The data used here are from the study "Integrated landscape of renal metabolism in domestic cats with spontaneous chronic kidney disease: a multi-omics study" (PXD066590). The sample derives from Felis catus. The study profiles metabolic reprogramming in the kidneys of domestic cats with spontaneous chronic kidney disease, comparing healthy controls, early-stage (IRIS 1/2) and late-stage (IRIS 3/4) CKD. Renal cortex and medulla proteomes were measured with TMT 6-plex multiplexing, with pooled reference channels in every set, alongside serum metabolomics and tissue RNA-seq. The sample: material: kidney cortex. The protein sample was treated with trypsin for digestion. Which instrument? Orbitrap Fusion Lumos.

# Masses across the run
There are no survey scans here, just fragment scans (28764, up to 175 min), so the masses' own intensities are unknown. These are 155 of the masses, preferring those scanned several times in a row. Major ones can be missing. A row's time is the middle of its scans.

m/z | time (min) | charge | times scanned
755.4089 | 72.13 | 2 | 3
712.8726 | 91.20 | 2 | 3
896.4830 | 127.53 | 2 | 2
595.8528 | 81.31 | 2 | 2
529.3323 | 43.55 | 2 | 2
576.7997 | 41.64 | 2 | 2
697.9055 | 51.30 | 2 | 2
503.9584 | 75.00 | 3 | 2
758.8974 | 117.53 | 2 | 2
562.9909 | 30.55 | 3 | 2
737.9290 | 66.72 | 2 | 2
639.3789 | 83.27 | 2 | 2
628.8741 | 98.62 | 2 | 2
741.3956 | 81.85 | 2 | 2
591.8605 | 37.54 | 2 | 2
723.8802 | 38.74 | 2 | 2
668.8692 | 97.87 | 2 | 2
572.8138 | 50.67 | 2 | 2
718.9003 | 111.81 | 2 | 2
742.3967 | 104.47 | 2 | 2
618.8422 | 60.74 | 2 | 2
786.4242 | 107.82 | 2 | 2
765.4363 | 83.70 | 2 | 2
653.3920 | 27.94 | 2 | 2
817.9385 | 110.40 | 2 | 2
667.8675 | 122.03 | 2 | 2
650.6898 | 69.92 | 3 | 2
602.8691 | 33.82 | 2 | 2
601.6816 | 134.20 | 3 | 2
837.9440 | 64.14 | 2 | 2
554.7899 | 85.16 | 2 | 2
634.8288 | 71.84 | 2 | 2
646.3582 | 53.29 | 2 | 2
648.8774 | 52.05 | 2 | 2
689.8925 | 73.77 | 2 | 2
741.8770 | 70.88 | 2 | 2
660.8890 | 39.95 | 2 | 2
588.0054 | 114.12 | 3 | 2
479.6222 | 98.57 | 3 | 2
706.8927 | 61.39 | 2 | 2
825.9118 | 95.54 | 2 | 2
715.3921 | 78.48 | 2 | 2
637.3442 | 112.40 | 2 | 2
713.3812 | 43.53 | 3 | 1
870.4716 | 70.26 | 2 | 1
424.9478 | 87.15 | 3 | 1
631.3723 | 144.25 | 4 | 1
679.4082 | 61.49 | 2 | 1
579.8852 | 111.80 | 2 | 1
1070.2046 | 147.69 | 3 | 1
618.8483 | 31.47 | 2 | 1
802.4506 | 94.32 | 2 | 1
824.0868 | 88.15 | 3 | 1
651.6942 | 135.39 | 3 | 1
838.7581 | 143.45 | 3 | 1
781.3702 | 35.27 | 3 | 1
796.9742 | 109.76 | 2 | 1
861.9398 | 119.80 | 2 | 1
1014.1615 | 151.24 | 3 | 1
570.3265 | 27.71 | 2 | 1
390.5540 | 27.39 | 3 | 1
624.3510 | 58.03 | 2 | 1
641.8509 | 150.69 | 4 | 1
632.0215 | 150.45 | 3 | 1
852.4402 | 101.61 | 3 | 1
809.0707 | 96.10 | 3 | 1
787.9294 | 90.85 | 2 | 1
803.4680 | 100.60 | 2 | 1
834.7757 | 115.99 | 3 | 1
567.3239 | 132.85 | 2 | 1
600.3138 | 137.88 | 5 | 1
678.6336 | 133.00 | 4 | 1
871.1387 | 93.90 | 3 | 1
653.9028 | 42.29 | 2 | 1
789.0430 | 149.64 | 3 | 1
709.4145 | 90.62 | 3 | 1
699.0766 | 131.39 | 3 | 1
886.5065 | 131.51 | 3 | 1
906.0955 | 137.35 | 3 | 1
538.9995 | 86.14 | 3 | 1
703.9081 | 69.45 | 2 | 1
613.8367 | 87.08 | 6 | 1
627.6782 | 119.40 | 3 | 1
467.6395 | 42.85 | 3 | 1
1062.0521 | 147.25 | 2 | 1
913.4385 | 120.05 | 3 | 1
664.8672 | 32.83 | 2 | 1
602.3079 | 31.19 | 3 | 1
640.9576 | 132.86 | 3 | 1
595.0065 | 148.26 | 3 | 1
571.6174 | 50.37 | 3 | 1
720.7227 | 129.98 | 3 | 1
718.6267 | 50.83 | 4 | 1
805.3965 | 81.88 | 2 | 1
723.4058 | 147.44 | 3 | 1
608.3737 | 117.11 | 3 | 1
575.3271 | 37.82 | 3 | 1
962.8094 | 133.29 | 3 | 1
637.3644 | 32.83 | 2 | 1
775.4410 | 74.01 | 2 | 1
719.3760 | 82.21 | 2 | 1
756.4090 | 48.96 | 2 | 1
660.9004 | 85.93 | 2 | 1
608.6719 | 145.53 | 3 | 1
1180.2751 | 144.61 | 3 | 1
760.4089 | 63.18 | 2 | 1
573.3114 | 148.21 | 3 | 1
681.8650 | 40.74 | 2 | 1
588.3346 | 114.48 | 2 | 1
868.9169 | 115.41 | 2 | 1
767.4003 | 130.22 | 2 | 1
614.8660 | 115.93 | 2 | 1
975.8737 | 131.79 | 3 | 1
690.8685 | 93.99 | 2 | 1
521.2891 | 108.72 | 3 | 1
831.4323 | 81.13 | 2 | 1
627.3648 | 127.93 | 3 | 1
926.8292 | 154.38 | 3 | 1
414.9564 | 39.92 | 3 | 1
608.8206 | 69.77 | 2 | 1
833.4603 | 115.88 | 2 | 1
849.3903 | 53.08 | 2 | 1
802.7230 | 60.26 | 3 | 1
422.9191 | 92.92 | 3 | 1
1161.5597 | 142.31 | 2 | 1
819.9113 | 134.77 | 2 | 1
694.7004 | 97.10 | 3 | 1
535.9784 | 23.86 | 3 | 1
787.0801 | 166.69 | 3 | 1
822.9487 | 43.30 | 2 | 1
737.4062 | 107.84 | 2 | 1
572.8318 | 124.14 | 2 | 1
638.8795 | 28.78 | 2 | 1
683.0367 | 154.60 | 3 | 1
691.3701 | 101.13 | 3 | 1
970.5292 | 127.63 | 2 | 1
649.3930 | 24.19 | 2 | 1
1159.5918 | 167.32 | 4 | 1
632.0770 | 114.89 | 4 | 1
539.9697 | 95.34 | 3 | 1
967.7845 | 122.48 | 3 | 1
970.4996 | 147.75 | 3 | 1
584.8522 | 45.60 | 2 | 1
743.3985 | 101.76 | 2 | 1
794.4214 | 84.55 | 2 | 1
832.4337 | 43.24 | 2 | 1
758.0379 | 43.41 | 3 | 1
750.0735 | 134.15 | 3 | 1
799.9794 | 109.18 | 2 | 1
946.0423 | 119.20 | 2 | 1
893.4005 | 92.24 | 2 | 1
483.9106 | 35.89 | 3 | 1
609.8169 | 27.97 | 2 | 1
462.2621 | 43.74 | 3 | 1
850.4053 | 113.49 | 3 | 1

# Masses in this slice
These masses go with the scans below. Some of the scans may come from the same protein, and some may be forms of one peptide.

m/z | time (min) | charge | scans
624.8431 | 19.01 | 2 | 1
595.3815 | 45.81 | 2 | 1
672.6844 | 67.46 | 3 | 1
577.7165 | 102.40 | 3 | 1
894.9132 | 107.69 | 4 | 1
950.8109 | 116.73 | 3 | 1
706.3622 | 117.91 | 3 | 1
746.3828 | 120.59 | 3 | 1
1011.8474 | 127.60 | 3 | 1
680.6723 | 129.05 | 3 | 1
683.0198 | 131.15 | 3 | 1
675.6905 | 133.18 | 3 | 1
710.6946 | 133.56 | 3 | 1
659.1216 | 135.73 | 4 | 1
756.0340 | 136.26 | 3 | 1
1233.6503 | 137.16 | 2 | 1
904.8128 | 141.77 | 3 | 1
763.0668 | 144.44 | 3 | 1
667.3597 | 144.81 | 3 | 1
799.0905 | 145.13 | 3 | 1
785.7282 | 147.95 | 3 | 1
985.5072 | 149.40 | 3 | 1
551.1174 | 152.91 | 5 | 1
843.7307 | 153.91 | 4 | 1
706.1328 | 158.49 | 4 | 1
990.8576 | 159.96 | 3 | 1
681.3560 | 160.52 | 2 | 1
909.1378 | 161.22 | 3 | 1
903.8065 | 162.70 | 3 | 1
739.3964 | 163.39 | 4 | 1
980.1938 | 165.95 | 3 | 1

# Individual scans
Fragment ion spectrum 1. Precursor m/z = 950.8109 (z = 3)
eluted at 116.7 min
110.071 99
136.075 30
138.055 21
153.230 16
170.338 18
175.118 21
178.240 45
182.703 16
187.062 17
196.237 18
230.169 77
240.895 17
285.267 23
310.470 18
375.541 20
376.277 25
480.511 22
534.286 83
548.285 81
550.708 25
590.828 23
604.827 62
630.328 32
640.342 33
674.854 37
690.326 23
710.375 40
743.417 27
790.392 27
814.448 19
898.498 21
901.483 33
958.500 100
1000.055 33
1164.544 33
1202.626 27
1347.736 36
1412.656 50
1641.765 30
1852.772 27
Fragment matches:
* 110.07 = H immonium
* 175.12 = y1
* 230.17 = intact tag
* 548.29 = b9^2
* 604.83 = b10^2
* 630.33 = b4
* 640.34 = b11^2
* 674.85 = b12-18^2
* 710.38 = b13-18^2
* 743.42 = b5
* 814.45 = b6
* 901.48 = b7
* 958.50 = b8
* 1164.54 = y11
* 1412.66 = y13
* 1641.77 = y16
Ranked matches:
1) [TMT6plex]-AAEELASGHLASAFTASQEAVTSSER picked at isotope +1 (confidence 90%)
From: Phosphatidylinositol glycan anchor biosynthesis class S (PIGS, A0ABI7ZIN8)

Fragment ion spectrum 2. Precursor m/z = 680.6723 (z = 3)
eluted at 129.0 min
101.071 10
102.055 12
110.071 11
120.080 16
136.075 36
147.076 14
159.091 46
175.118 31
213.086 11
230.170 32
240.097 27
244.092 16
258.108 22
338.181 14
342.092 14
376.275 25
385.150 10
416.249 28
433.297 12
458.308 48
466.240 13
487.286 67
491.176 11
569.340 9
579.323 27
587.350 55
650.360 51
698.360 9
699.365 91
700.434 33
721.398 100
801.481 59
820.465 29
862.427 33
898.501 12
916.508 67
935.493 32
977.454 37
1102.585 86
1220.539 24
Fragment matches:
* 101.07 = Q immonium
* 136.08 = Y immonium
* 159.09 = W immonium
* 175.12 = y1
* 213.09 = internal PD
* 230.17 = intact tag
* 244.09 = internal DQ
* 338.18 = y2
* 416.25 = b1
* 466.24 = y3
* 487.29 = b2
* 491.18 = internal PDYD
* 579.32 = y4
* 650.36 = y5
* 699.37 = b4
* 721.40 = y6
* 820.47 = y7
* 862.43 = b5
* 935.49 = y8
* 977.45 = b6
* 1220.54 = b8
Ranked matches:
1) [TMT6plex]-WAPDYDQDVAALQYR (confidence 99%)
From: Methyltransferase domain-containing protein (A0ABI7XY32)

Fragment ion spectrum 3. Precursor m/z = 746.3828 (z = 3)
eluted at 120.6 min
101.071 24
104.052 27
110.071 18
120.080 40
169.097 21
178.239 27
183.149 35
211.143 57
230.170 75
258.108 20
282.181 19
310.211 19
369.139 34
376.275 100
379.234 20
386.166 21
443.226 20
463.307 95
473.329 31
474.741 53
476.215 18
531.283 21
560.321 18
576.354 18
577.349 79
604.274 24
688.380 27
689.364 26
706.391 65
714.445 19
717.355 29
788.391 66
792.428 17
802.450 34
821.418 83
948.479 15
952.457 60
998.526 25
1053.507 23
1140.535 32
Fragment matches:
* 101.07 = Q immonium
* 104.05 = M immonium
* 120.08 = F immonium
* 169.10 = internal AP
* 183.15 = internal PL-28
* 211.14 = internal PL
* 230.17 = intact tag
* 258.11 = internal QE
* 282.18 = internal IAP
* 310.21 = internal PLV
* 376.28 = y1
* 386.17 = internal QEQ
* 463.31 = y2
* 476.22 = b4
* 560.32 = y3-17
* 577.35 = y3
* 604.27 = b5
* 688.38 = y4-18
* 689.36 = y4-17
* 706.39 = y4
* 717.36 = b6
* 788.39 = b7
* 821.42 = y5
* 952.46 = y6
* 998.53 = b9
* 1053.51 = y7
* 1140.54 = y8
Ranked matches:
1) FAQEQIAPLVSTMDENSK[TMT6plex] (confidence 99%)
From: Short/branched chain specific acyl-CoA dehydrogenase, mitochondrial (ACADSB, A0ABI7X857)

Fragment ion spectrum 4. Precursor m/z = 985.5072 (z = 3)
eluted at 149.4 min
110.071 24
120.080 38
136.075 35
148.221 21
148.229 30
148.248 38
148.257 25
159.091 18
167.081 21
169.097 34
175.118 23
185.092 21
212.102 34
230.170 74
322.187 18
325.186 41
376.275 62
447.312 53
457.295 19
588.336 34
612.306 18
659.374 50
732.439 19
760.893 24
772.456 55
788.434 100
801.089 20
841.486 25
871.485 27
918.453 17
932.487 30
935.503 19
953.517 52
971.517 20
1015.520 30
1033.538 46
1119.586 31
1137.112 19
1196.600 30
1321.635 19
Fragment matches:
* 120.08 = F immonium
* 136.08 = Y immonium
* 167.08 = internal SP-18
* 185.09 = internal SP
* 212.10 = internal PN
* 230.17 = intact tag
* 325.19 = internal PNL
* 376.28 = y1
* 447.31 = y2
* 457.30 = b2
* 588.34 = b3
* 659.37 = b4
* 772.46 = b5
* 788.43 = y5
* 932.49 = b6
* 935.50 = y6
* 1015.52 = b7-18
* 1033.54 = b7
* 1119.59 = y8
* 1196.60 = b8
* 1321.64 = y10
Ranked matches:
1) [TMT6plex]-QVMALC[Carbamidomethyl]TYPNLLDSPSFPEDAK[TMT6plex] (confidence 99%)
From: alanine transaminase (GPT2, A0ABI7W8L2)

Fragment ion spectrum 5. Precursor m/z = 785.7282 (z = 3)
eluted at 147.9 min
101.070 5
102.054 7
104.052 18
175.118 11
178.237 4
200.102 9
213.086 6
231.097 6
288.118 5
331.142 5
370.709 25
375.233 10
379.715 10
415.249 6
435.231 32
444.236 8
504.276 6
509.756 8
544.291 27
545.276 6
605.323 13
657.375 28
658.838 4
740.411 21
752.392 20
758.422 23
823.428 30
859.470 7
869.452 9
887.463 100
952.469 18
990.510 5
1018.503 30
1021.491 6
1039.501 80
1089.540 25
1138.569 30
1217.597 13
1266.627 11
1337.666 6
Fragment matches:
* 101.07 = Q immonium
* 102.05 = E immonium
* 104.05 = M immonium
* 175.12 = y1
* 200.10 = internal AQ
* 213.09 = internal TE-18
* 231.10 = internal TE
* 288.12 = internal SEA
* 331.14 = internal MAQ
* 375.23 = y3
* 415.25 = b2
* 504.28 = y4
* 544.29 = b3
* 605.32 = y5
* 657.38 = b4
* 740.41 = b5-18
* 752.39 = y6
* 758.42 = b5
* 823.43 = y7
* 859.47 = a6
* 869.45 = b6-18
* 887.46 = b6
* 952.47 = y8
* 990.51 = a7
* 1018.50 = b7
* 1021.49 = y9-18
* 1039.50 = y9
* 1089.54 = b8
* 1138.57 = y10
* 1217.60 = b9
* 1266.63 = y11
* 1337.67 = y12
Ranked matches:
1) [TMT6plex]-GQELTEMAQVSEAFTETVR (confidence 99%)
From: Alpha-2-macroglobulin (A2M, A0ABI7YCN6)

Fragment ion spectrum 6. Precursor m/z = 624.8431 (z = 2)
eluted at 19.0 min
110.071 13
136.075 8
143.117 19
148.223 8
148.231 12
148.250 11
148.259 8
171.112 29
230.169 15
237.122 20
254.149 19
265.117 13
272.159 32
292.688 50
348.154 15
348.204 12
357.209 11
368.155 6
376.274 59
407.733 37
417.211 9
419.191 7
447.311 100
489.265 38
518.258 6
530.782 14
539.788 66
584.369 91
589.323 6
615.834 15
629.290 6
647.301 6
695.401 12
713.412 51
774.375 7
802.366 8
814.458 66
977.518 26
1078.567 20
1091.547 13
Fragment matches:
* 110.07 = H immonium
* 136.08 = Y immonium
* 230.17 = intact tag
* 237.12 = internal YT-28
* 254.15 = b3-18
* 265.12 = internal YT
* 272.16 = b3
* 348.20 = y4-18^2
* 357.21 = y4^2
* 368.16 = internal THE
* 376.27 = y1
* 407.73 = y5^2
* 417.21 = b4-18
* 447.31 = y2
* 489.27 = y6^2
* 518.26 = b5-18
* 615.83 = prec-18^2
* 695.40 = y4-18
* 713.41 = y4
* 774.38 = a7
* 802.37 = b7
* 814.46 = y5
* 977.52 = y6
Ranked matches:
1) GTLYTHEAK[TMT6plex] (confidence 70%)

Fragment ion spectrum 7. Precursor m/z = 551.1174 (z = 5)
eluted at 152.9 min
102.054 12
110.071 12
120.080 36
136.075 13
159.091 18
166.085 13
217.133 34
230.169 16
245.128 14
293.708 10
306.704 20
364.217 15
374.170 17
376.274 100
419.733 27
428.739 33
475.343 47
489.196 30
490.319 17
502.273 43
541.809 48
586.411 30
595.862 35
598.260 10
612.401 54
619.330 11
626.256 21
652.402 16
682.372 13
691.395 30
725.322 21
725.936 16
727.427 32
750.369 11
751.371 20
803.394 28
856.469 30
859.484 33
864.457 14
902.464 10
Fragment matches:
* 102.05 = E immonium
* 120.08 = F immonium
* 159.09 = W immonium
* 230.17 = intact tag
* 293.71 = y3^2
* 376.27 = y1
* 586.41 = y3
* 595.86 = b6^2
* 652.40 = b7^2
* 725.94 = b8^2
Ranked matches:
1) [TMT6plex]-K[TMT6plex]EDLVFIFWAPEC[Carbamidomethyl]APLK[TMT6plex] picked at isotope +1 (confidence 60%)
From: ADF-H domain-containing protein (MANF, A0ABI7ZQ15), if the peptide is right

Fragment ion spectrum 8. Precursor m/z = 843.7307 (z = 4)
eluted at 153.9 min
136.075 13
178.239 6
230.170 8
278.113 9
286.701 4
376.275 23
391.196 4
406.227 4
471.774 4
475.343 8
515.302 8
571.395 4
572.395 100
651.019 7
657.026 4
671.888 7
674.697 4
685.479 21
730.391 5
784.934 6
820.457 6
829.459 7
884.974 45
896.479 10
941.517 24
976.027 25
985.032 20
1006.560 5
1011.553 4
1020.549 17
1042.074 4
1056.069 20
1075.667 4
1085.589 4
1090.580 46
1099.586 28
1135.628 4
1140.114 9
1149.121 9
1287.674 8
Fragment matches:
* 136.08 = Y immonium
* 230.17 = intact tag
* 278.11 = internal YN
* 286.70 = y3^2
* 376.28 = y1
* 391.20 = internal YNL
* 475.34 = y2
* 515.30 = b3
* 572.40 = y3
* 671.89 = b10^2
* 685.48 = y4
* 730.39 = b5
* 784.93 = b12^2
* 820.46 = b13^2
* 829.46 = b6
* 884.97 = b14^2
* 941.52 = b15^2
* 976.03 = b16-18^2
* 985.03 = b16^2
* 1006.56 = y17-18^2
* 1011.55 = b17-18^2
* 1020.55 = b17^2
* 1056.07 = b18^2
* 1075.67 = y7
* 1090.58 = b19-18^2
* 1099.59 = b19^2
* 1140.11 = b20-18^2
* 1149.12 = b20^2
* 1287.67 = b22^2
Ranked matches:
1) [TMT6plex]-AVDQSVLLMRPEAELSAASVYNLLPVK[TMT6plex] (confidence 99%)
From: Alpha-2-macroglobulin (A2M, A0ABI7YCN6)

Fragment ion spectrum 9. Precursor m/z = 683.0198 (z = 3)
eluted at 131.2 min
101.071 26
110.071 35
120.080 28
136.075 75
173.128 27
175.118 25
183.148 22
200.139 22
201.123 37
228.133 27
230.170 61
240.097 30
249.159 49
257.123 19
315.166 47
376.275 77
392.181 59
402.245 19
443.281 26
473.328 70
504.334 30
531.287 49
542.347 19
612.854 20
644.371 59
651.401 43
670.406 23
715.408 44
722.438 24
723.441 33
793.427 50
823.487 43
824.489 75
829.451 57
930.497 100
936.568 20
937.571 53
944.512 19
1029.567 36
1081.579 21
Fragment matches:
* 101.07 = Q immonium
* 136.08 = Y immonium
* 175.12 = y1
* 249.16 = a2
* 315.17 = internal VTN
* 392.18 = b3
* 402.25 = y3
* 531.29 = y4
* 644.37 = y5
* 715.41 = y6
* 829.45 = y7
* 930.50 = y8
* 1029.57 = y9
Ranked matches:
1) LYDIEQQQVTNALENIR (confidence 99%)
From: L-gulonate 3-dehydrogenase (CRYL1, A0ABI7YSW0)

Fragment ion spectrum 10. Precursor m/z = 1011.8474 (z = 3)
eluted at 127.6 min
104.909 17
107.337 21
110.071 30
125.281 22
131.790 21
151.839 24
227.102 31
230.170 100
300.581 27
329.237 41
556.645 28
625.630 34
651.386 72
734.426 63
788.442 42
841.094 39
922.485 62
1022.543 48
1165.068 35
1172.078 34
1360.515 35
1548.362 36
Fragment matches:
* 110.07 = H immonium
* 227.10 = internal PE
* 230.17 = intact tag
* 329.24 = b1
* 651.39 = y4
* 734.43 = b4
* 788.44 = y5
* 922.49 = b6
* 1022.54 = y7
Ranked matches:
1) [TMT6plex]-VLYEMGPEYSSNVELASFHSTSK[TMT6plex] (confidence 90%)
From: alanine transaminase (GPT2, A0ABI7W8L2)

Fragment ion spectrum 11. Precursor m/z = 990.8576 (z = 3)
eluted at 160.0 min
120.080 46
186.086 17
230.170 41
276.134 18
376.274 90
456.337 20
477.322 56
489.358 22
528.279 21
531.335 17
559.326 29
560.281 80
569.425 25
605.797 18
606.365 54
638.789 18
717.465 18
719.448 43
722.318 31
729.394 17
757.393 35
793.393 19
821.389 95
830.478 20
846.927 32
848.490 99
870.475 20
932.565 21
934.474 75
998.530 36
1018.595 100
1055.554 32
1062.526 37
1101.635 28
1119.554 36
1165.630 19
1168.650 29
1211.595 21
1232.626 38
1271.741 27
Fragment matches:
* 120.08 = F immonium
* 186.09 = internal QG
* 230.17 = intact tag
* 276.13 = internal FQ
* 376.27 = y1
* 477.32 = y2
* 606.37 = y3
* 719.45 = y4
* 722.32 = b4
* 757.39 = b5-64
* 793.39 = a5
* 821.39 = b5
* 830.48 = y5-18
* 848.49 = y5
* 870.48 = b6-64
* 934.47 = b6
* 998.53 = b7-64
* 1018.60 = y7
* 1055.55 = b8-64
* 1062.53 = b7
* 1101.64 = y8-64
* 1119.55 = b8
* 1165.63 = y8
* 1232.63 = b9
* 1271.74 = y10-64
Ranked matches:
1) [TMT6plex]-M[Oxidation]EESVIQGLFQQGLM[Oxidation]GIEIETK[TMT6plex] (confidence 99%)
From: Short/branched chain specific acyl-CoA dehydrogenase, mitochondrial (ACADSB, A0ABI7X857)

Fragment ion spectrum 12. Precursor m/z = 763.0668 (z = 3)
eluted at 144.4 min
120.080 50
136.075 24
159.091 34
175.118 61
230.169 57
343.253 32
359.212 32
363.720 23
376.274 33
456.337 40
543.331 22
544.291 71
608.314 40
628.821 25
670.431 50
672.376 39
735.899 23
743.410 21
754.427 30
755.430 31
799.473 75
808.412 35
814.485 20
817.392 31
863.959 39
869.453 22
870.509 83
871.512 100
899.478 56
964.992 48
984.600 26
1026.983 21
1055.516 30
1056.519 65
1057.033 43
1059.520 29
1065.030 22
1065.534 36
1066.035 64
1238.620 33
Fragment matches:
* 159.09 = W immonium
* 175.12 = y1
* 230.17 = intact tag
* 359.21 = b1
* 543.33 = b3
* 608.31 = y10^2
* 672.38 = b4
* 735.90 = b11^2
* 743.41 = b5
* 808.41 = y14^2
* 817.39 = y7
* 863.96 = b14^2
* 899.48 = b15^2
* 964.99 = y17^2
* 1057.03 = b17^2
* 1059.52 = y9
Ranked matches:
1) [TMT6plex]-EALEATLDRLEQAGAWER (confidence 99%)
From: Methyltransferase domain-containing protein (A0ABI7XY32)

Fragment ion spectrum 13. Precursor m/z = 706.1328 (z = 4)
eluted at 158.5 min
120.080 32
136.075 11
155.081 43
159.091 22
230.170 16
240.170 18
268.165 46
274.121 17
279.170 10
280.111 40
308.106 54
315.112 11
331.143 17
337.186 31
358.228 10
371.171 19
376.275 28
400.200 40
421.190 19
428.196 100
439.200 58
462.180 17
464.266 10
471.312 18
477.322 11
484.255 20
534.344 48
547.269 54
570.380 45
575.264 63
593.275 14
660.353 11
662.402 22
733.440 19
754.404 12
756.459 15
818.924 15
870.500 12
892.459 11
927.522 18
Fragment matches:
* 120.08 = F immonium
* 159.09 = W immonium
* 230.17 = intact tag
* 358.23 = b1
* 376.28 = y1
* 400.20 = internal VWN
* 471.31 = b2
* 477.32 = y2
* 534.34 = y3
* 570.38 = b3
* 662.40 = y4
* 733.44 = y5
* 756.46 = b4
* 870.50 = b5
* 927.52 = b6
Ranked matches:
1) [TMT6plex]-QIVWNGPVGVFEWEAFAQGTK[TMT6plex] (confidence 99%)
From: Phosphoglycerate kinase (PGK1, A0ABI7VS79)

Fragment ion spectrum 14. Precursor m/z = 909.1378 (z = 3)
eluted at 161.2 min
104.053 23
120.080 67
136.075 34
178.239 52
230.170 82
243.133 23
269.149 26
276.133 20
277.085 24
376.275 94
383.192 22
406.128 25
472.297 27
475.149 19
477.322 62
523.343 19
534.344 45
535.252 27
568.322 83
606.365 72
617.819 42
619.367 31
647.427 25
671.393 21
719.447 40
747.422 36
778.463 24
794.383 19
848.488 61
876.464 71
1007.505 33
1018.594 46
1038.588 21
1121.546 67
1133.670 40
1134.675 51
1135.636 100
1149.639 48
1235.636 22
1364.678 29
Relative to scan 11, this peptide measures about 245.16 Da lighter. Shared peaks include scan 11's y1, y2, y3, y4, y5 and y7.
Fragment matches:
* 104.05 = M immonium
* 120.08 = F immonium
* 230.17 = intact tag
* 277.09 = b2
* 376.28 = y1
* 406.13 = b3
* 475.15 = b4-18
* 477.32 = y2
* 606.37 = y3
* 719.45 = y4
* 848.49 = y5
* 1018.59 = y7
* 1149.64 = y8
Ranked matches:
1) M[Oxidation]EESVIQGLFQQGLMGIEIETK[TMT6plex] (confidence 90%)
From: Short/branched chain specific acyl-CoA dehydrogenase, mitochondrial (ACADSB, A0ABI7X857)

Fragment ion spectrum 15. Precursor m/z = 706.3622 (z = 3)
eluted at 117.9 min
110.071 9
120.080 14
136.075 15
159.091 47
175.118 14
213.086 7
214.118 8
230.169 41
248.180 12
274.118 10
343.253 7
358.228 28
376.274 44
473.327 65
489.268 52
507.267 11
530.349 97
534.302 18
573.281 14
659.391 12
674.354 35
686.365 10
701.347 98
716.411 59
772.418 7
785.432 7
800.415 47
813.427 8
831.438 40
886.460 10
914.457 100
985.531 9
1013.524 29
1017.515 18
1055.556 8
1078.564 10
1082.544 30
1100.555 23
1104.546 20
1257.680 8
Fragment matches:
* 159.09 = W immonium
* 213.09 = internal PD
* 214.12 = internal VN
* 230.17 = intact tag
* 274.12 = internal SW
* 358.23 = b1
* 376.27 = y1
* 473.33 = y2
* 489.27 = b2
* 530.35 = y3
* 659.39 = y4
* 701.35 = b4
* 716.41 = y5
* 772.42 = a5
* 800.42 = b5
* 813.43 = y6-18
* 831.44 = y6
* 886.46 = a6
* 914.46 = b6
* 985.53 = a7
* 1013.52 = b7
* 1017.52 = y7
* 1082.54 = b8-18
* 1100.56 = b8
* 1104.55 = y8
Ranked matches:
1) [TMT6plex]-QMPDVNVSWDGEGPK[TMT6plex] (confidence 99%)
From: Dihydrolipoamide acetyltransferase component of pyruvate dehydrogenase complex (PDHX, A0ABI7YLK9)

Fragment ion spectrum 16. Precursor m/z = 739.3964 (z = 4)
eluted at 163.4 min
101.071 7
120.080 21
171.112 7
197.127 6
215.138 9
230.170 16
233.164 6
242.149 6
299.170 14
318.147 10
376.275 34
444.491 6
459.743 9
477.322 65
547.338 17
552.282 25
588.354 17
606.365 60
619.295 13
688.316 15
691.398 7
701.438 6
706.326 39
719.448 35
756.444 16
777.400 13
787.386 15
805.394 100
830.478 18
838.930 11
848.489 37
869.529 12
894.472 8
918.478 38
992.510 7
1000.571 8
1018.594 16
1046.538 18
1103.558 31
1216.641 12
Against scan 11, this peptide measures about 15.99 Da lighter. The peaks in common include scan 11's y1, y2, y3, y4, y5 and y7. Moved by the same mass: scan 11's b4 to 706.33, b5 to 805.39, b6 to 918.48, b7 to 1046.54, b8 to 1103.56.
Fragment matches:
* 101.07 = Q immonium
* 120.08 = F immonium
* 171.11 = internal GL
* 230.17 = intact tag
* 242.15 = internal IQ
* 299.17 = internal IQG
* 318.15 = internal GLM[Oxidation]
* 376.28 = y1
* 477.32 = y2
* 588.35 = y3-18
* 606.37 = y3
* 619.30 = b3
* 688.32 = b4-18
* 701.44 = y4-18
* 706.33 = b4
* 719.45 = y4
* 777.40 = a5
* 787.39 = b5-18
* 805.39 = b5
* 830.48 = y5-18
* 848.49 = y5
* 918.48 = b6
* 1018.59 = y7
* 1046.54 = b7
* 1103.56 = b8
* 1216.64 = b9
Ranked matches:
1) [TMT6plex]-MEESVIQGLFQQGLM[Oxidation]GIEIETK[TMT6plex] (confidence 99%)
From: Short/branched chain specific acyl-CoA dehydrogenase, mitochondrial (ACADSB, A0ABI7X857)
Probable co-eluting peptide: [TMT6plex]-VELNALMTDETISNVPILILGNK[TMT6plex] (4+), giving y3 547.34, b5 756.44, b6 869.53, b7 1000.57

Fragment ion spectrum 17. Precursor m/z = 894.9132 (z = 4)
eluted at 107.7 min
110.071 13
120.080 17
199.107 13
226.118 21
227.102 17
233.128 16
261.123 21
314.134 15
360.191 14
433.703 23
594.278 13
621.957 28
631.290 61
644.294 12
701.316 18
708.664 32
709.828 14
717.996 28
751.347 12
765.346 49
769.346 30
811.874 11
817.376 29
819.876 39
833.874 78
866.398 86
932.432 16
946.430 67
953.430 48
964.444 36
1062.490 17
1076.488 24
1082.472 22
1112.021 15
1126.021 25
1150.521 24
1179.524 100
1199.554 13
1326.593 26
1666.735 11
Fragment matches:
* 110.07 = H immonium
* 120.08 = F immonium
* 199.11 = internal PE-28
* 226.12 = internal PQ
* 227.10 = internal PE
* 233.13 = internal PY-28
* 261.12 = internal PY
* 314.13 = internal PES
* 360.19 = internal PYV
* 433.70 = y8^2
* 631.29 = b13^3
* 644.29 = b8^2
* 701.32 = b9^2
* 718.00 = b15^3
* 765.35 = b10^2
* 769.35 = y7
* 817.38 = b5
* 833.87 = b11^2
* 866.40 = y8
* 946.43 = b13^2
* 953.43 = y9
* 964.44 = b6
* 1076.49 = b15^2
* 1082.47 = y10
* 1126.02 = b16^2
* 1150.52 = b7
* 1179.52 = y11
* 1199.55 = b17^2
* 1326.59 = y12
* 1666.74 = b11
Ranked matches:
1) [TMT6plex]-EAEEEFWHNQHPQPYVFPESPGGTSYER (confidence 99%)
From: NADH dehydrogenase [ubiquinone] 1 beta subcomplex subunit 9 (NDUFB9, A0ABI7YNV7)

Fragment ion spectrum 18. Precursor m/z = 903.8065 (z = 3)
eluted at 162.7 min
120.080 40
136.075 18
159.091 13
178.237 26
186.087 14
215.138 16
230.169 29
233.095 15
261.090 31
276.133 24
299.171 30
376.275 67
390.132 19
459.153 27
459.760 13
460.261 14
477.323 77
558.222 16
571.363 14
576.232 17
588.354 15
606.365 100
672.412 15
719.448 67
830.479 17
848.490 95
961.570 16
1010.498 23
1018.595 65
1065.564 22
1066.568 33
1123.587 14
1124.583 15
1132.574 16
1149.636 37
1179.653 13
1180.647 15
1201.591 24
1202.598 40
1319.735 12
Relative to scan 14, the neutral mass is about 15.99 Da lighter. Recurring here: scan 14's y1, y2, y3, y4, y5, y7 and y8. Shifted by that mass: that scan's b2 to 261.09, b3 to 390.13.
Fragment matches:
* 120.08 = F immonium
* 186.09 = internal QG
* 230.17 = intact tag
* 233.10 = a2
* 261.09 = b2
* 276.13 = internal FQ
* 299.17 = internal IQG
* 376.28 = y1
* 390.13 = b3
* 459.15 = b4-18
* 477.32 = y2
* 558.22 = b5-18
* 576.23 = b5
* 588.35 = y3-18
* 606.37 = y3
* 719.45 = y4
* 830.48 = y5-18
* 848.49 = y5
* 961.57 = y6
* 1018.60 = y7
* 1149.64 = y8
* 1319.74 = y10
Ranked matches:
1) MEESVIQGLFQQGLMGIEIETK[TMT6plex] (confidence 99%)
From: Short/branched chain specific acyl-CoA dehydrogenase, mitochondrial (ACADSB, A0ABI7X857)

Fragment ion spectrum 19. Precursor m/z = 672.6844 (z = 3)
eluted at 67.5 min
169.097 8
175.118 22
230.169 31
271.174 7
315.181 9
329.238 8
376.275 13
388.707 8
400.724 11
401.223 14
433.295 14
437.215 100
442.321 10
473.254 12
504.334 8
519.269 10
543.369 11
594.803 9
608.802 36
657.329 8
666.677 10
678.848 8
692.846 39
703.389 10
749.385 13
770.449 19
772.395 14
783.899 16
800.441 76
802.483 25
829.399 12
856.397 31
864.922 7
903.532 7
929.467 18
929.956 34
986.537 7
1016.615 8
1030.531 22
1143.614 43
Fragment matches:
* 169.10 = internal PA
* 175.12 = y1
* 230.17 = intact tag
* 271.17 = y2-17
* 315.18 = b4^2
* 400.72 = y7^2
* 437.22 = b6^2
* 473.25 = b3
* 519.27 = y4
* 608.80 = b9^2
* 657.33 = b10^2
* 666.68 = prec-18^3
* 692.85 = b11^2
* 703.39 = y6
* 749.39 = b12^2
* 772.40 = y13^2
* 800.44 = y7
* 829.40 = b13^2
* 856.40 = b6-17
* 864.92 = b14^2
* 1030.53 = y9
* 1143.61 = y10
Ranked matches:
1) [TMT6plex]-AGDREDITEPAIC[Carbamidomethyl]ALR (confidence 99%)
From: Catenin beta 1 (CTNNB1, A0ABI7WMP4)

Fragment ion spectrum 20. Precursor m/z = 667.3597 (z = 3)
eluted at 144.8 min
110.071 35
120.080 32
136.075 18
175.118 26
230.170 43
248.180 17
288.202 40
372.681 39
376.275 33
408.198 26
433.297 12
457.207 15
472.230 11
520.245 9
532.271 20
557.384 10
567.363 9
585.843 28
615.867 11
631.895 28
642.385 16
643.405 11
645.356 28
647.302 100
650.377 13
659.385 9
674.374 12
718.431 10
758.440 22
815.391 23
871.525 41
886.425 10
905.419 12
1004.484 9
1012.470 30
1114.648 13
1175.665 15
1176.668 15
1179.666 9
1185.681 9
Fragment matches:
* 175.12 = y1
* 230.17 = intact tag
* 288.20 = y2
* 532.27 = b3
* 645.36 = y5
* 647.30 = b4
* 758.44 = y6
* 815.39 = b6
* 871.53 = y7
* 886.43 = b7
* 1012.47 = b9-18
* 1114.65 = y10
* 1185.68 = y11
Ranked matches:
1) [TMT6plex]-AC[Carbamidomethyl]ADPAAGSVILLEN[Deamidated]LR (confidence 99%)
From: Phosphoglycerate kinase (PGK1, A0ABI7VS79)

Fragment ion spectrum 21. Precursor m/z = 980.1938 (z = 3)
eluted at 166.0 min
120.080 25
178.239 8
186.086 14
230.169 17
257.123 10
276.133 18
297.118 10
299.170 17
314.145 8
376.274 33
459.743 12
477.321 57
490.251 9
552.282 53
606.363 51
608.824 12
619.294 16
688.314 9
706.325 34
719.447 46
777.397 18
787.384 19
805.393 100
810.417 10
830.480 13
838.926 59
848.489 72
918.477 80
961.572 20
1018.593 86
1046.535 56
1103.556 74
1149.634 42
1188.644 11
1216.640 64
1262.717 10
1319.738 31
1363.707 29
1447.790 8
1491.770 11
Against scan 18, this peptide measures about 229.16 Da heavier. Recurring here: that scan's y2, y3, y4, y5, y6, y7, y8 and y10. Moved by the same mass: that scan's b2 to 490.25, b3 to 619.29, b5 to 805.39.
Fragment matches:
* 120.08 = F immonium
* 186.09 = internal QG
* 230.17 = intact tag
* 257.12 = internal QQ
* 276.13 = internal FQ
* 299.17 = internal IQG
* 314.15 = internal QQG
* 376.27 = y1
* 477.32 = y2
* 490.25 = b2
* 606.36 = y3
* 619.29 = b3
* 688.31 = b4-18
* 706.33 = b4
* 719.45 = y4
* 777.40 = a5
* 787.38 = b5-18
* 805.39 = b5
* 830.48 = y5-18
* 848.49 = y5
* 918.48 = b6
* 961.57 = y6
* 1018.59 = y7
* 1046.54 = b7
* 1103.56 = b8
* 1149.63 = y8
* 1188.64 = a9
* 1216.64 = b9
* 1262.72 = y9
* 1319.74 = y10
* 1363.71 = b10
* 1447.79 = y11
* 1491.77 = b11
Ranked matches:
1) [TMT6plex]-MEESVIQGLFQQGLMGIEIETK[TMT6plex] (confidence 99%)
From: Short/branched chain specific acyl-CoA dehydrogenase, mitochondrial (ACADSB, A0ABI7X857)

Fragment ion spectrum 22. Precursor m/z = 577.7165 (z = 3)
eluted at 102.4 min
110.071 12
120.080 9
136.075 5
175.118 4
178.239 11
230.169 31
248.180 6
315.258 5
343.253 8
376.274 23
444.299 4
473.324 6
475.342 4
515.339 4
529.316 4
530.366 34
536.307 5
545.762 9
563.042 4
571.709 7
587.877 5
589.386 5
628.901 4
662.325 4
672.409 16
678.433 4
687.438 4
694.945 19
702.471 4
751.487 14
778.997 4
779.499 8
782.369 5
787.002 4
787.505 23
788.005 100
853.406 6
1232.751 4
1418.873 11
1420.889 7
Fragment matches:
* 230.17 = intact tag
* 315.26 = a1
* 343.25 = b1
* 376.27 = y1
* 444.30 = b2
* 475.34 = y2
* 515.34 = b5^2
* 530.37 = y5^2
* 571.71 = prec-18^3
* 587.88 = y6^2
* 589.39 = y3
* 628.90 = b7^2
* 672.41 = b4
* 678.43 = b8^2
* 694.95 = y8^2
* 702.47 = y4
Ranked matches:
1) [TMT6plex]-LTLDK[TMT6plex]LNVK[TMT6plex] (confidence 99%)
From: Phosphoglycerate kinase (PGK1, A0ABI7VS79)

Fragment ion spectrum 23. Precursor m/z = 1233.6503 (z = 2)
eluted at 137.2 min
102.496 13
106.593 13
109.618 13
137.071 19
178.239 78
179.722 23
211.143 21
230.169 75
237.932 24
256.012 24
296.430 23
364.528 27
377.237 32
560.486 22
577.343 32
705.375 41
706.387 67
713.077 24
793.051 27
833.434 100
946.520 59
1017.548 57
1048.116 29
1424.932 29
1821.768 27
Compared with scan 3, the neutral mass is about 229.16 Da heavier. The peaks in common include that scan's y3 and y4. Moved by the same mass: that scan's b4 to 705.38, b5 to 833.43, b6 to 946.52, b7 to 1017.55.
Fragment matches:
* 211.14 = internal PL
* 230.17 = intact tag
* 377.24 = b1
* 577.34 = y3
* 705.38 = b4
* 706.39 = y4
* 833.43 = b5
* 946.52 = b6
* 1017.55 = b7
Ranked matches:
1) [TMT6plex]-FAQEQIAPLVSTMDENSK[TMT6plex] (confidence 90%)
From: Short/branched chain specific acyl-CoA dehydrogenase, mitochondrial (ACADSB, A0ABI7X857)

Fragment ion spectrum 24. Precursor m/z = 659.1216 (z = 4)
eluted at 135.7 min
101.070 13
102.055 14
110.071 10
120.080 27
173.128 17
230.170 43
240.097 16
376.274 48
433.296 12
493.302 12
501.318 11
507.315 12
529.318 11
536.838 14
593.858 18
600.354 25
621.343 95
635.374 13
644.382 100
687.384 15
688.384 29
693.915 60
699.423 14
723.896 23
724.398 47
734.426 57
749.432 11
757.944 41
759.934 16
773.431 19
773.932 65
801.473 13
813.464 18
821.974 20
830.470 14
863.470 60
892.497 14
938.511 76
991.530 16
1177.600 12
Fragment matches:
* 101.07 = Q immonium
* 102.06 = E immonium
* 230.17 = intact tag
* 376.27 = y1
* 501.32 = y6^2
* 536.84 = y7^2
* 593.86 = y8^2
* 621.34 = b3
* 635.37 = y9-18^2
* 644.38 = y9^2
* 693.92 = y10^2
* 734.43 = b4
* 749.43 = y11-17^2
* 757.94 = y11^2
* 813.46 = y12-17^2
* 821.97 = y12^2
* 863.47 = b5
* 991.53 = b6
Ranked matches:
1) [TMT6plex]-LYDIEQQQVTNALENIRK[TMT6plex] (confidence 99%)
From: L-gulonate 3-dehydrogenase (CRYL1, A0ABI7YSW0)

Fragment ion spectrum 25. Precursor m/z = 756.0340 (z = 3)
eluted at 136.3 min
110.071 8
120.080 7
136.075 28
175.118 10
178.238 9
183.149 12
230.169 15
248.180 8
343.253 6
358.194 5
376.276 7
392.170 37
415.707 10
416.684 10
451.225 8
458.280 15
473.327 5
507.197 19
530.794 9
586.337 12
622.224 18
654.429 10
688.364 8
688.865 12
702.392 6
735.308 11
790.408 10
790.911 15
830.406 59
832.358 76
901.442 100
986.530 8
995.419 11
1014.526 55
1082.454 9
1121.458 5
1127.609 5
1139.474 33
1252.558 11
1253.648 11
Fragment matches:
* 136.08 = Y immonium
* 175.12 = y1
* 230.17 = intact tag
* 343.25 = b1
* 392.17 = y3
* 416.68 = y7^2
* 458.28 = b2
* 507.20 = y4
* 586.34 = b3
* 622.22 = y5
* 735.31 = y6
* 830.41 = b5
* 832.36 = y7
* 901.44 = b6
* 986.53 = a7
* 995.42 = y8
* 1014.53 = b7
* 1082.45 = y9
* 1121.46 = y10-18
* 1127.61 = b8
* 1139.47 = y10
* 1252.56 = y11
* 1253.65 = b10-18
Ranked matches:
1) [TMT6plex]-LDQEDALLGSYPIDDGC[Carbamidomethyl]R (confidence 99%)
From: Tubulin folding cofactor B (TBCB, A0ABI7ZX21)

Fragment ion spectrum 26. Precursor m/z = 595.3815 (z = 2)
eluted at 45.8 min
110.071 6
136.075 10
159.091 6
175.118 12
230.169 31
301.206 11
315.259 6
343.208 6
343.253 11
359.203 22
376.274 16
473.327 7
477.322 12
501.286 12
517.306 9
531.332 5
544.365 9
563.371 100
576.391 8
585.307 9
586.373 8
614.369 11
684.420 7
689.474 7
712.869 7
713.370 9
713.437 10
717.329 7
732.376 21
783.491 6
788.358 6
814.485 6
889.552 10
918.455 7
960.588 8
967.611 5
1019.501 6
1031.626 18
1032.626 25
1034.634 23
Fragment matches:
* 230.17 = intact tag
* 301.21 = b1
* 376.27 = y1
* 477.32 = y2
* 501.29 = b3
* 576.39 = y3
* 586.37 = prec-18^2
* 614.37 = b4
* 689.47 = y4
* 713.44 = b5
* 814.49 = b6
* 889.55 = y6
Ranked matches:
1) [TMT6plex]-AAELVTK[TMT6plex] (confidence 99%)
From: Selenocysteine lyase (SCLY, A0ABI7X0A7)

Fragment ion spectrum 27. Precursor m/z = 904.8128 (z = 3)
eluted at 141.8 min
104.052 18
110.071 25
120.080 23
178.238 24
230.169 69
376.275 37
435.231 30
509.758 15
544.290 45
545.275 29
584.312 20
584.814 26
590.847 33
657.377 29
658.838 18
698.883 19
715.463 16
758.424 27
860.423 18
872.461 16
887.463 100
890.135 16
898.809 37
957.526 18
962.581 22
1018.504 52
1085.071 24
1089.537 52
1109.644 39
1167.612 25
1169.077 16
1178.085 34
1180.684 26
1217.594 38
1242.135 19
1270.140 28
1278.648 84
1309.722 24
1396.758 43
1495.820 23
Against scan 5, this peptide measures about 357.25 Da heavier. Shared peaks include scan 5's b3, b4, b5, b6, b7, b8 and b9. Moved by the same mass: that scan's y5 to 962.58 (y6 here), y6 to 1109.64 (y7 here), y7 to 1180.68 (y8 here), y8 to 1309.72 (y9 here), y9 to 1396.76 (y10 here).
Fragment matches:
* 104.05 = M immonium
* 120.08 = F immonium
* 230.17 = intact tag
* 376.28 = y1
* 544.29 = b3
* 590.85 = y8^2
* 657.38 = b4
* 698.88 = y10^2
* 715.46 = y4-17
* 758.42 = b5
* 887.46 = b6
* 898.81 = prec-18^3
* 962.58 = y6
* 1018.50 = b7
* 1085.07 = y17^2
* 1089.54 = b8
* 1109.64 = y7
* 1169.08 = b19^2
* 1180.68 = y8
* 1217.59 = b9
* 1309.72 = y9
* 1396.76 = y10
* 1495.82 = y11
Ranked matches:
1) [TMT6plex]-GQELTEMAQVSEAFTETVRK[TMT6plex] (confidence 99%)
From: Alpha-2-macroglobulin (A2M, A0ABI7YCN6)

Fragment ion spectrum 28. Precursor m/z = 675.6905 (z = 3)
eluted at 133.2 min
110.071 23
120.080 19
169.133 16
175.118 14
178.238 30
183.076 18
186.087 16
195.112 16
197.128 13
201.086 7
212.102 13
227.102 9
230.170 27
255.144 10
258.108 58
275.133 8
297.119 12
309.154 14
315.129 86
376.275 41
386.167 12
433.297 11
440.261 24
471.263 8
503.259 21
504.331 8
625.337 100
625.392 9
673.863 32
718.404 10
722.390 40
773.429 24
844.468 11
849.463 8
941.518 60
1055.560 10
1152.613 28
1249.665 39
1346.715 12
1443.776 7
Fragment matches:
* 120.08 = F immonium
* 169.13 = internal PV-28
* 175.12 = y1
* 183.08 = b2-18
* 186.09 = internal AGG
* 195.11 = internal PP
* 197.13 = internal PV
* 201.09 = b2
* 212.10 = internal PN
* 255.14 = y2-17
* 258.11 = b3
* 297.12 = b4-18
* 309.15 = internal PPN
* 315.13 = b4
* 386.17 = b5
* 440.26 = y4
* 471.26 = y9^2
* 503.26 = internal PPPPN
* 625.34 = y12^2
* 673.86 = y13^2
* 722.39 = y14^2
* 773.43 = y7
* 844.47 = y8
* 941.52 = y9
* 1055.56 = y10
* 1152.61 = y11
* 1249.67 = y12
* 1346.72 = y13
* 1443.78 = y14
Ranked matches:
1) [Acetyl]-SAGGAPVPPPPNPAVSFPAPR (confidence 99%)
From: MARVEL domain-containing protein (MAL2, A0ABI7Y979)

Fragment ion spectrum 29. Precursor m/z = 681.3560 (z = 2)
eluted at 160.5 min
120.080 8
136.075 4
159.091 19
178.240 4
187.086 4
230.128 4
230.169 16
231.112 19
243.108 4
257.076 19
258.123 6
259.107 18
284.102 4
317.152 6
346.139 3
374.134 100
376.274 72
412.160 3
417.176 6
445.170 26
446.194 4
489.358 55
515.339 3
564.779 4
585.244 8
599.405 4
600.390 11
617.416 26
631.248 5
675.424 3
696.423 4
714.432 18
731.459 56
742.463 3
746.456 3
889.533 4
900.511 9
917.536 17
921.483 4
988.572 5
Fragment matches: none made
Ranked matches: not identified

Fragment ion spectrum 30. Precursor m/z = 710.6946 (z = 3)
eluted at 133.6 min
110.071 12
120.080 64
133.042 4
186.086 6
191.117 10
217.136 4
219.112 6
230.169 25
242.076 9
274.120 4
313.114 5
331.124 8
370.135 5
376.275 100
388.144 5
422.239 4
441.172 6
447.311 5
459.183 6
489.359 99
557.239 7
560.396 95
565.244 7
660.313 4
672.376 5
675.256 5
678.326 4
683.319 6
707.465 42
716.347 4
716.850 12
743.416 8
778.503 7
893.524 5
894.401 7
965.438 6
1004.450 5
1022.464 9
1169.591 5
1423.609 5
Fragment matches:
* 120.08 = F immonium
* 133.04 = C(cam) immonium
* 186.09 = internal GAG
* 191.12 = internal AF-28
* 219.11 = internal AF
* 230.17 = intact tag
* 274.12 = internal C[Carbamidomethyl]L
* 331.12 = internal AGSD
* 376.28 = y1
* 489.36 = y2
* 560.40 = y3
* 565.24 = b5
* 660.31 = b6-18
* 678.33 = b6
* 707.47 = y4
* 778.50 = y5
* 893.52 = y6
* 894.40 = b8
* 965.44 = b9
* 1004.45 = b10-18
* 1022.46 = b10
* 1423.61 = b15
Ranked matches:
1) IGSFC[Carbamidomethyl]LSEAGAGSDAFALK[TMT6plex] (confidence 99%)
From: Short/branched chain specific acyl-CoA dehydrogenase, mitochondrial (ACADSB, A0ABI7X857)

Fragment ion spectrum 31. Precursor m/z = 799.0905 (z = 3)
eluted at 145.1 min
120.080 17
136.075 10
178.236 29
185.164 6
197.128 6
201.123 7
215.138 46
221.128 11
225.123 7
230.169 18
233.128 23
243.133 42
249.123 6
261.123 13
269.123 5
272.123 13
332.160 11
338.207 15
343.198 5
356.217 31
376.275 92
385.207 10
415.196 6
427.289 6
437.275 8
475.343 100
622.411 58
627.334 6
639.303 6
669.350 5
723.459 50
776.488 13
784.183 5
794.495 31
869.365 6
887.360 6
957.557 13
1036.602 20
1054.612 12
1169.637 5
Fragment matches:
* 120.08 = F immonium
* 136.08 = Y immonium
* 201.12 = internal TV
* 215.14 = a2
* 221.13 = internal TF-28
* 225.12 = b2-18
* 230.17 = intact tag
* 233.13 = internal PY-28
* 243.13 = b2
* 249.12 = internal TF
* 261.12 = internal PY
* 272.12 = internal VGD
* 332.16 = internal PYA
* 338.21 = b3-18
* 356.22 = b3
* 376.28 = y1
* 385.21 = internal LVGD
* 437.28 = b4-18
* 475.34 = y2
* 622.41 = y3
* 627.33 = b6
* 723.46 = y4
* 776.49 = y5-18
* 794.50 = y5
* 957.56 = y6
* 1036.60 = y7-18
* 1054.61 = y7
* 1169.64 = y8
Ranked matches:
1) EILVGDVGQTVDDPYATFVK[TMT6plex] (confidence 99%)
From: ADF-H domain-containing protein (MANF, A0ABI7ZQ15)

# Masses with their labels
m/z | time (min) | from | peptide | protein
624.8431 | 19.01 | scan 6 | GTLYTHEAK[TMT6plex] (uncertain) | -
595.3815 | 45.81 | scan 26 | [TMT6plex]-AAELVTK[TMT6plex] | SCLY
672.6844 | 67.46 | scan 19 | [TMT6plex]-AGDREDITEPAIC[Carbamidomethyl]ALR | CTNNB1
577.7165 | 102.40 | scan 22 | [TMT6plex]-LTLDK[TMT6plex]LNVK[TMT6plex] | PGK1
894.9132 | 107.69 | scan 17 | [TMT6plex]-EAEEEFWHNQHPQPYVFPESPGGTSYER | NDUFB9
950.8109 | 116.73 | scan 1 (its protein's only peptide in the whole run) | [TMT6plex]-AAEELASGHLASAFTASQEAVTSSER picked at isotope +1 | PIGS (rests on one peptide)
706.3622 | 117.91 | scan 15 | [TMT6plex]-QMPDVNVSWDGEGPK[TMT6plex] | PDHX
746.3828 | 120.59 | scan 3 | FAQEQIAPLVSTMDENSK[TMT6plex] | ACADSB
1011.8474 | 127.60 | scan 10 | [TMT6plex]-VLYEMGPEYSSNVELASFHSTSK[TMT6plex] | GPT2
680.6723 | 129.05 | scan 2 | [TMT6plex]-WAPDYDQDVAALQYR | Methyltransferase domain-containing protein (A0ABI7XY32)
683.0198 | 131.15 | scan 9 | LYDIEQQQVTNALENIR | CRYL1
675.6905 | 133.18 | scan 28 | [Acetyl]-SAGGAPVPPPPNPAVSFPAPR | MAL2
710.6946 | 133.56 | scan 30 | IGSFC[Carbamidomethyl]LSEAGAGSDAFALK[TMT6plex] | ACADSB
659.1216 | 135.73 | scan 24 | [TMT6plex]-LYDIEQQQVTNALENIRK[TMT6plex] | CRYL1
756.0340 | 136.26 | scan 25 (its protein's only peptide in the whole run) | [TMT6plex]-LDQEDALLGSYPIDDGC[Carbamidomethyl]R | TBCB (rests on one peptide)
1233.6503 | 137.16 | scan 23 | [TMT6plex]-FAQEQIAPLVSTMDENSK[TMT6plex] | ACADSB
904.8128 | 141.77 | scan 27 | [TMT6plex]-GQELTEMAQVSEAFTETVRK[TMT6plex] | A2M
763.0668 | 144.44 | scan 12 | [TMT6plex]-EALEATLDRLEQAGAWER | Methyltransferase domain-containing protein (A0ABI7XY32)
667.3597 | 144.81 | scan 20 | [TMT6plex]-AC[Carbamidomethyl]ADPAAGSVILLEN[Deamidated]LR | PGK1
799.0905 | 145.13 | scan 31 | EILVGDVGQTVDDPYATFVK[TMT6plex] | MANF
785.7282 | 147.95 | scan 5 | [TMT6plex]-GQELTEMAQVSEAFTETVR | A2M
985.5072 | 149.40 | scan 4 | [TMT6plex]-QVMALC[Carbamidomethyl]TYPNLLDSPSFPEDAK[TMT6plex] | GPT2
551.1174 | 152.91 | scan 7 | [TMT6plex]-K[TMT6plex]EDLVFIFWAPEC[Carbamidomethyl]APLK[TMT6plex] picked at isotope +1 (uncertain) | MANF, if the peptide is right
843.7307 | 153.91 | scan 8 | [TMT6plex]-AVDQSVLLMRPEAELSAASVYNLLPVK[TMT6plex] | A2M
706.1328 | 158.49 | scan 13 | [TMT6plex]-QIVWNGPVGVFEWEAFAQGTK[TMT6plex] | PGK1
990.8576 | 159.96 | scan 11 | [TMT6plex]-M[Oxidation]EESVIQGLFQQGLM[Oxidation]GIEIETK[TMT6plex] | ACADSB
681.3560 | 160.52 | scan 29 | unassigned | -
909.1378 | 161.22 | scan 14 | M[Oxidation]EESVIQGLFQQGLMGIEIETK[TMT6plex] | ACADSB
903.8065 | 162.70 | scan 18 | MEESVIQGLFQQGLMGIEIETK[TMT6plex] | ACADSB
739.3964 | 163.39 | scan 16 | [TMT6plex]-MEESVIQGLFQQGLM[Oxidation]GIEIETK[TMT6plex] | ACADSB
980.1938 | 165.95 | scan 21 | [TMT6plex]-MEESVIQGLFQQGLMGIEIETK[TMT6plex] | ACADSB

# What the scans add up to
- Scans 2 and 12: 2 peptides of Methyltransferase domain-containing protein (A0ABI7XY32). These scans cover residues 49-63 and 193-210 of its 267 residues.
- Scans 3, 11, 14, 16, 18, 21, 23 and 30: 3 peptides of Short/branched chain specific acyl-CoA dehydrogenase, mitochondrial (ACADSB, A0ABI7X857). These scans cover residues 107-146 and 207-225 of its 468 residues.
- Scans 4 and 10: 2 peptides of alanine transaminase (GPT2, A0ABI7W8L2). These scans cover residues 268-289 and 476-498 of its 724 residues.
- Scans 5, 8 and 27: 3 peptides of Alpha-2-macroglobulin (A2M, A0ABI7YCN6). These scans cover residues 588-614 and 706-725 of its 1464 residues.
- Scans 9 and 24: 2 peptides of L-gulonate 3-dehydrogenase (CRYL1, A0ABI7YSW0). These scans cover residues 34-51 of its 319 residues.
- Scans 13, 20 and 22: 3 peptides of Phosphoglycerate kinase (PGK1, A0ABI7VS79). These scans cover residues 7-15, 107-123 and 333-353 of its 417 residues.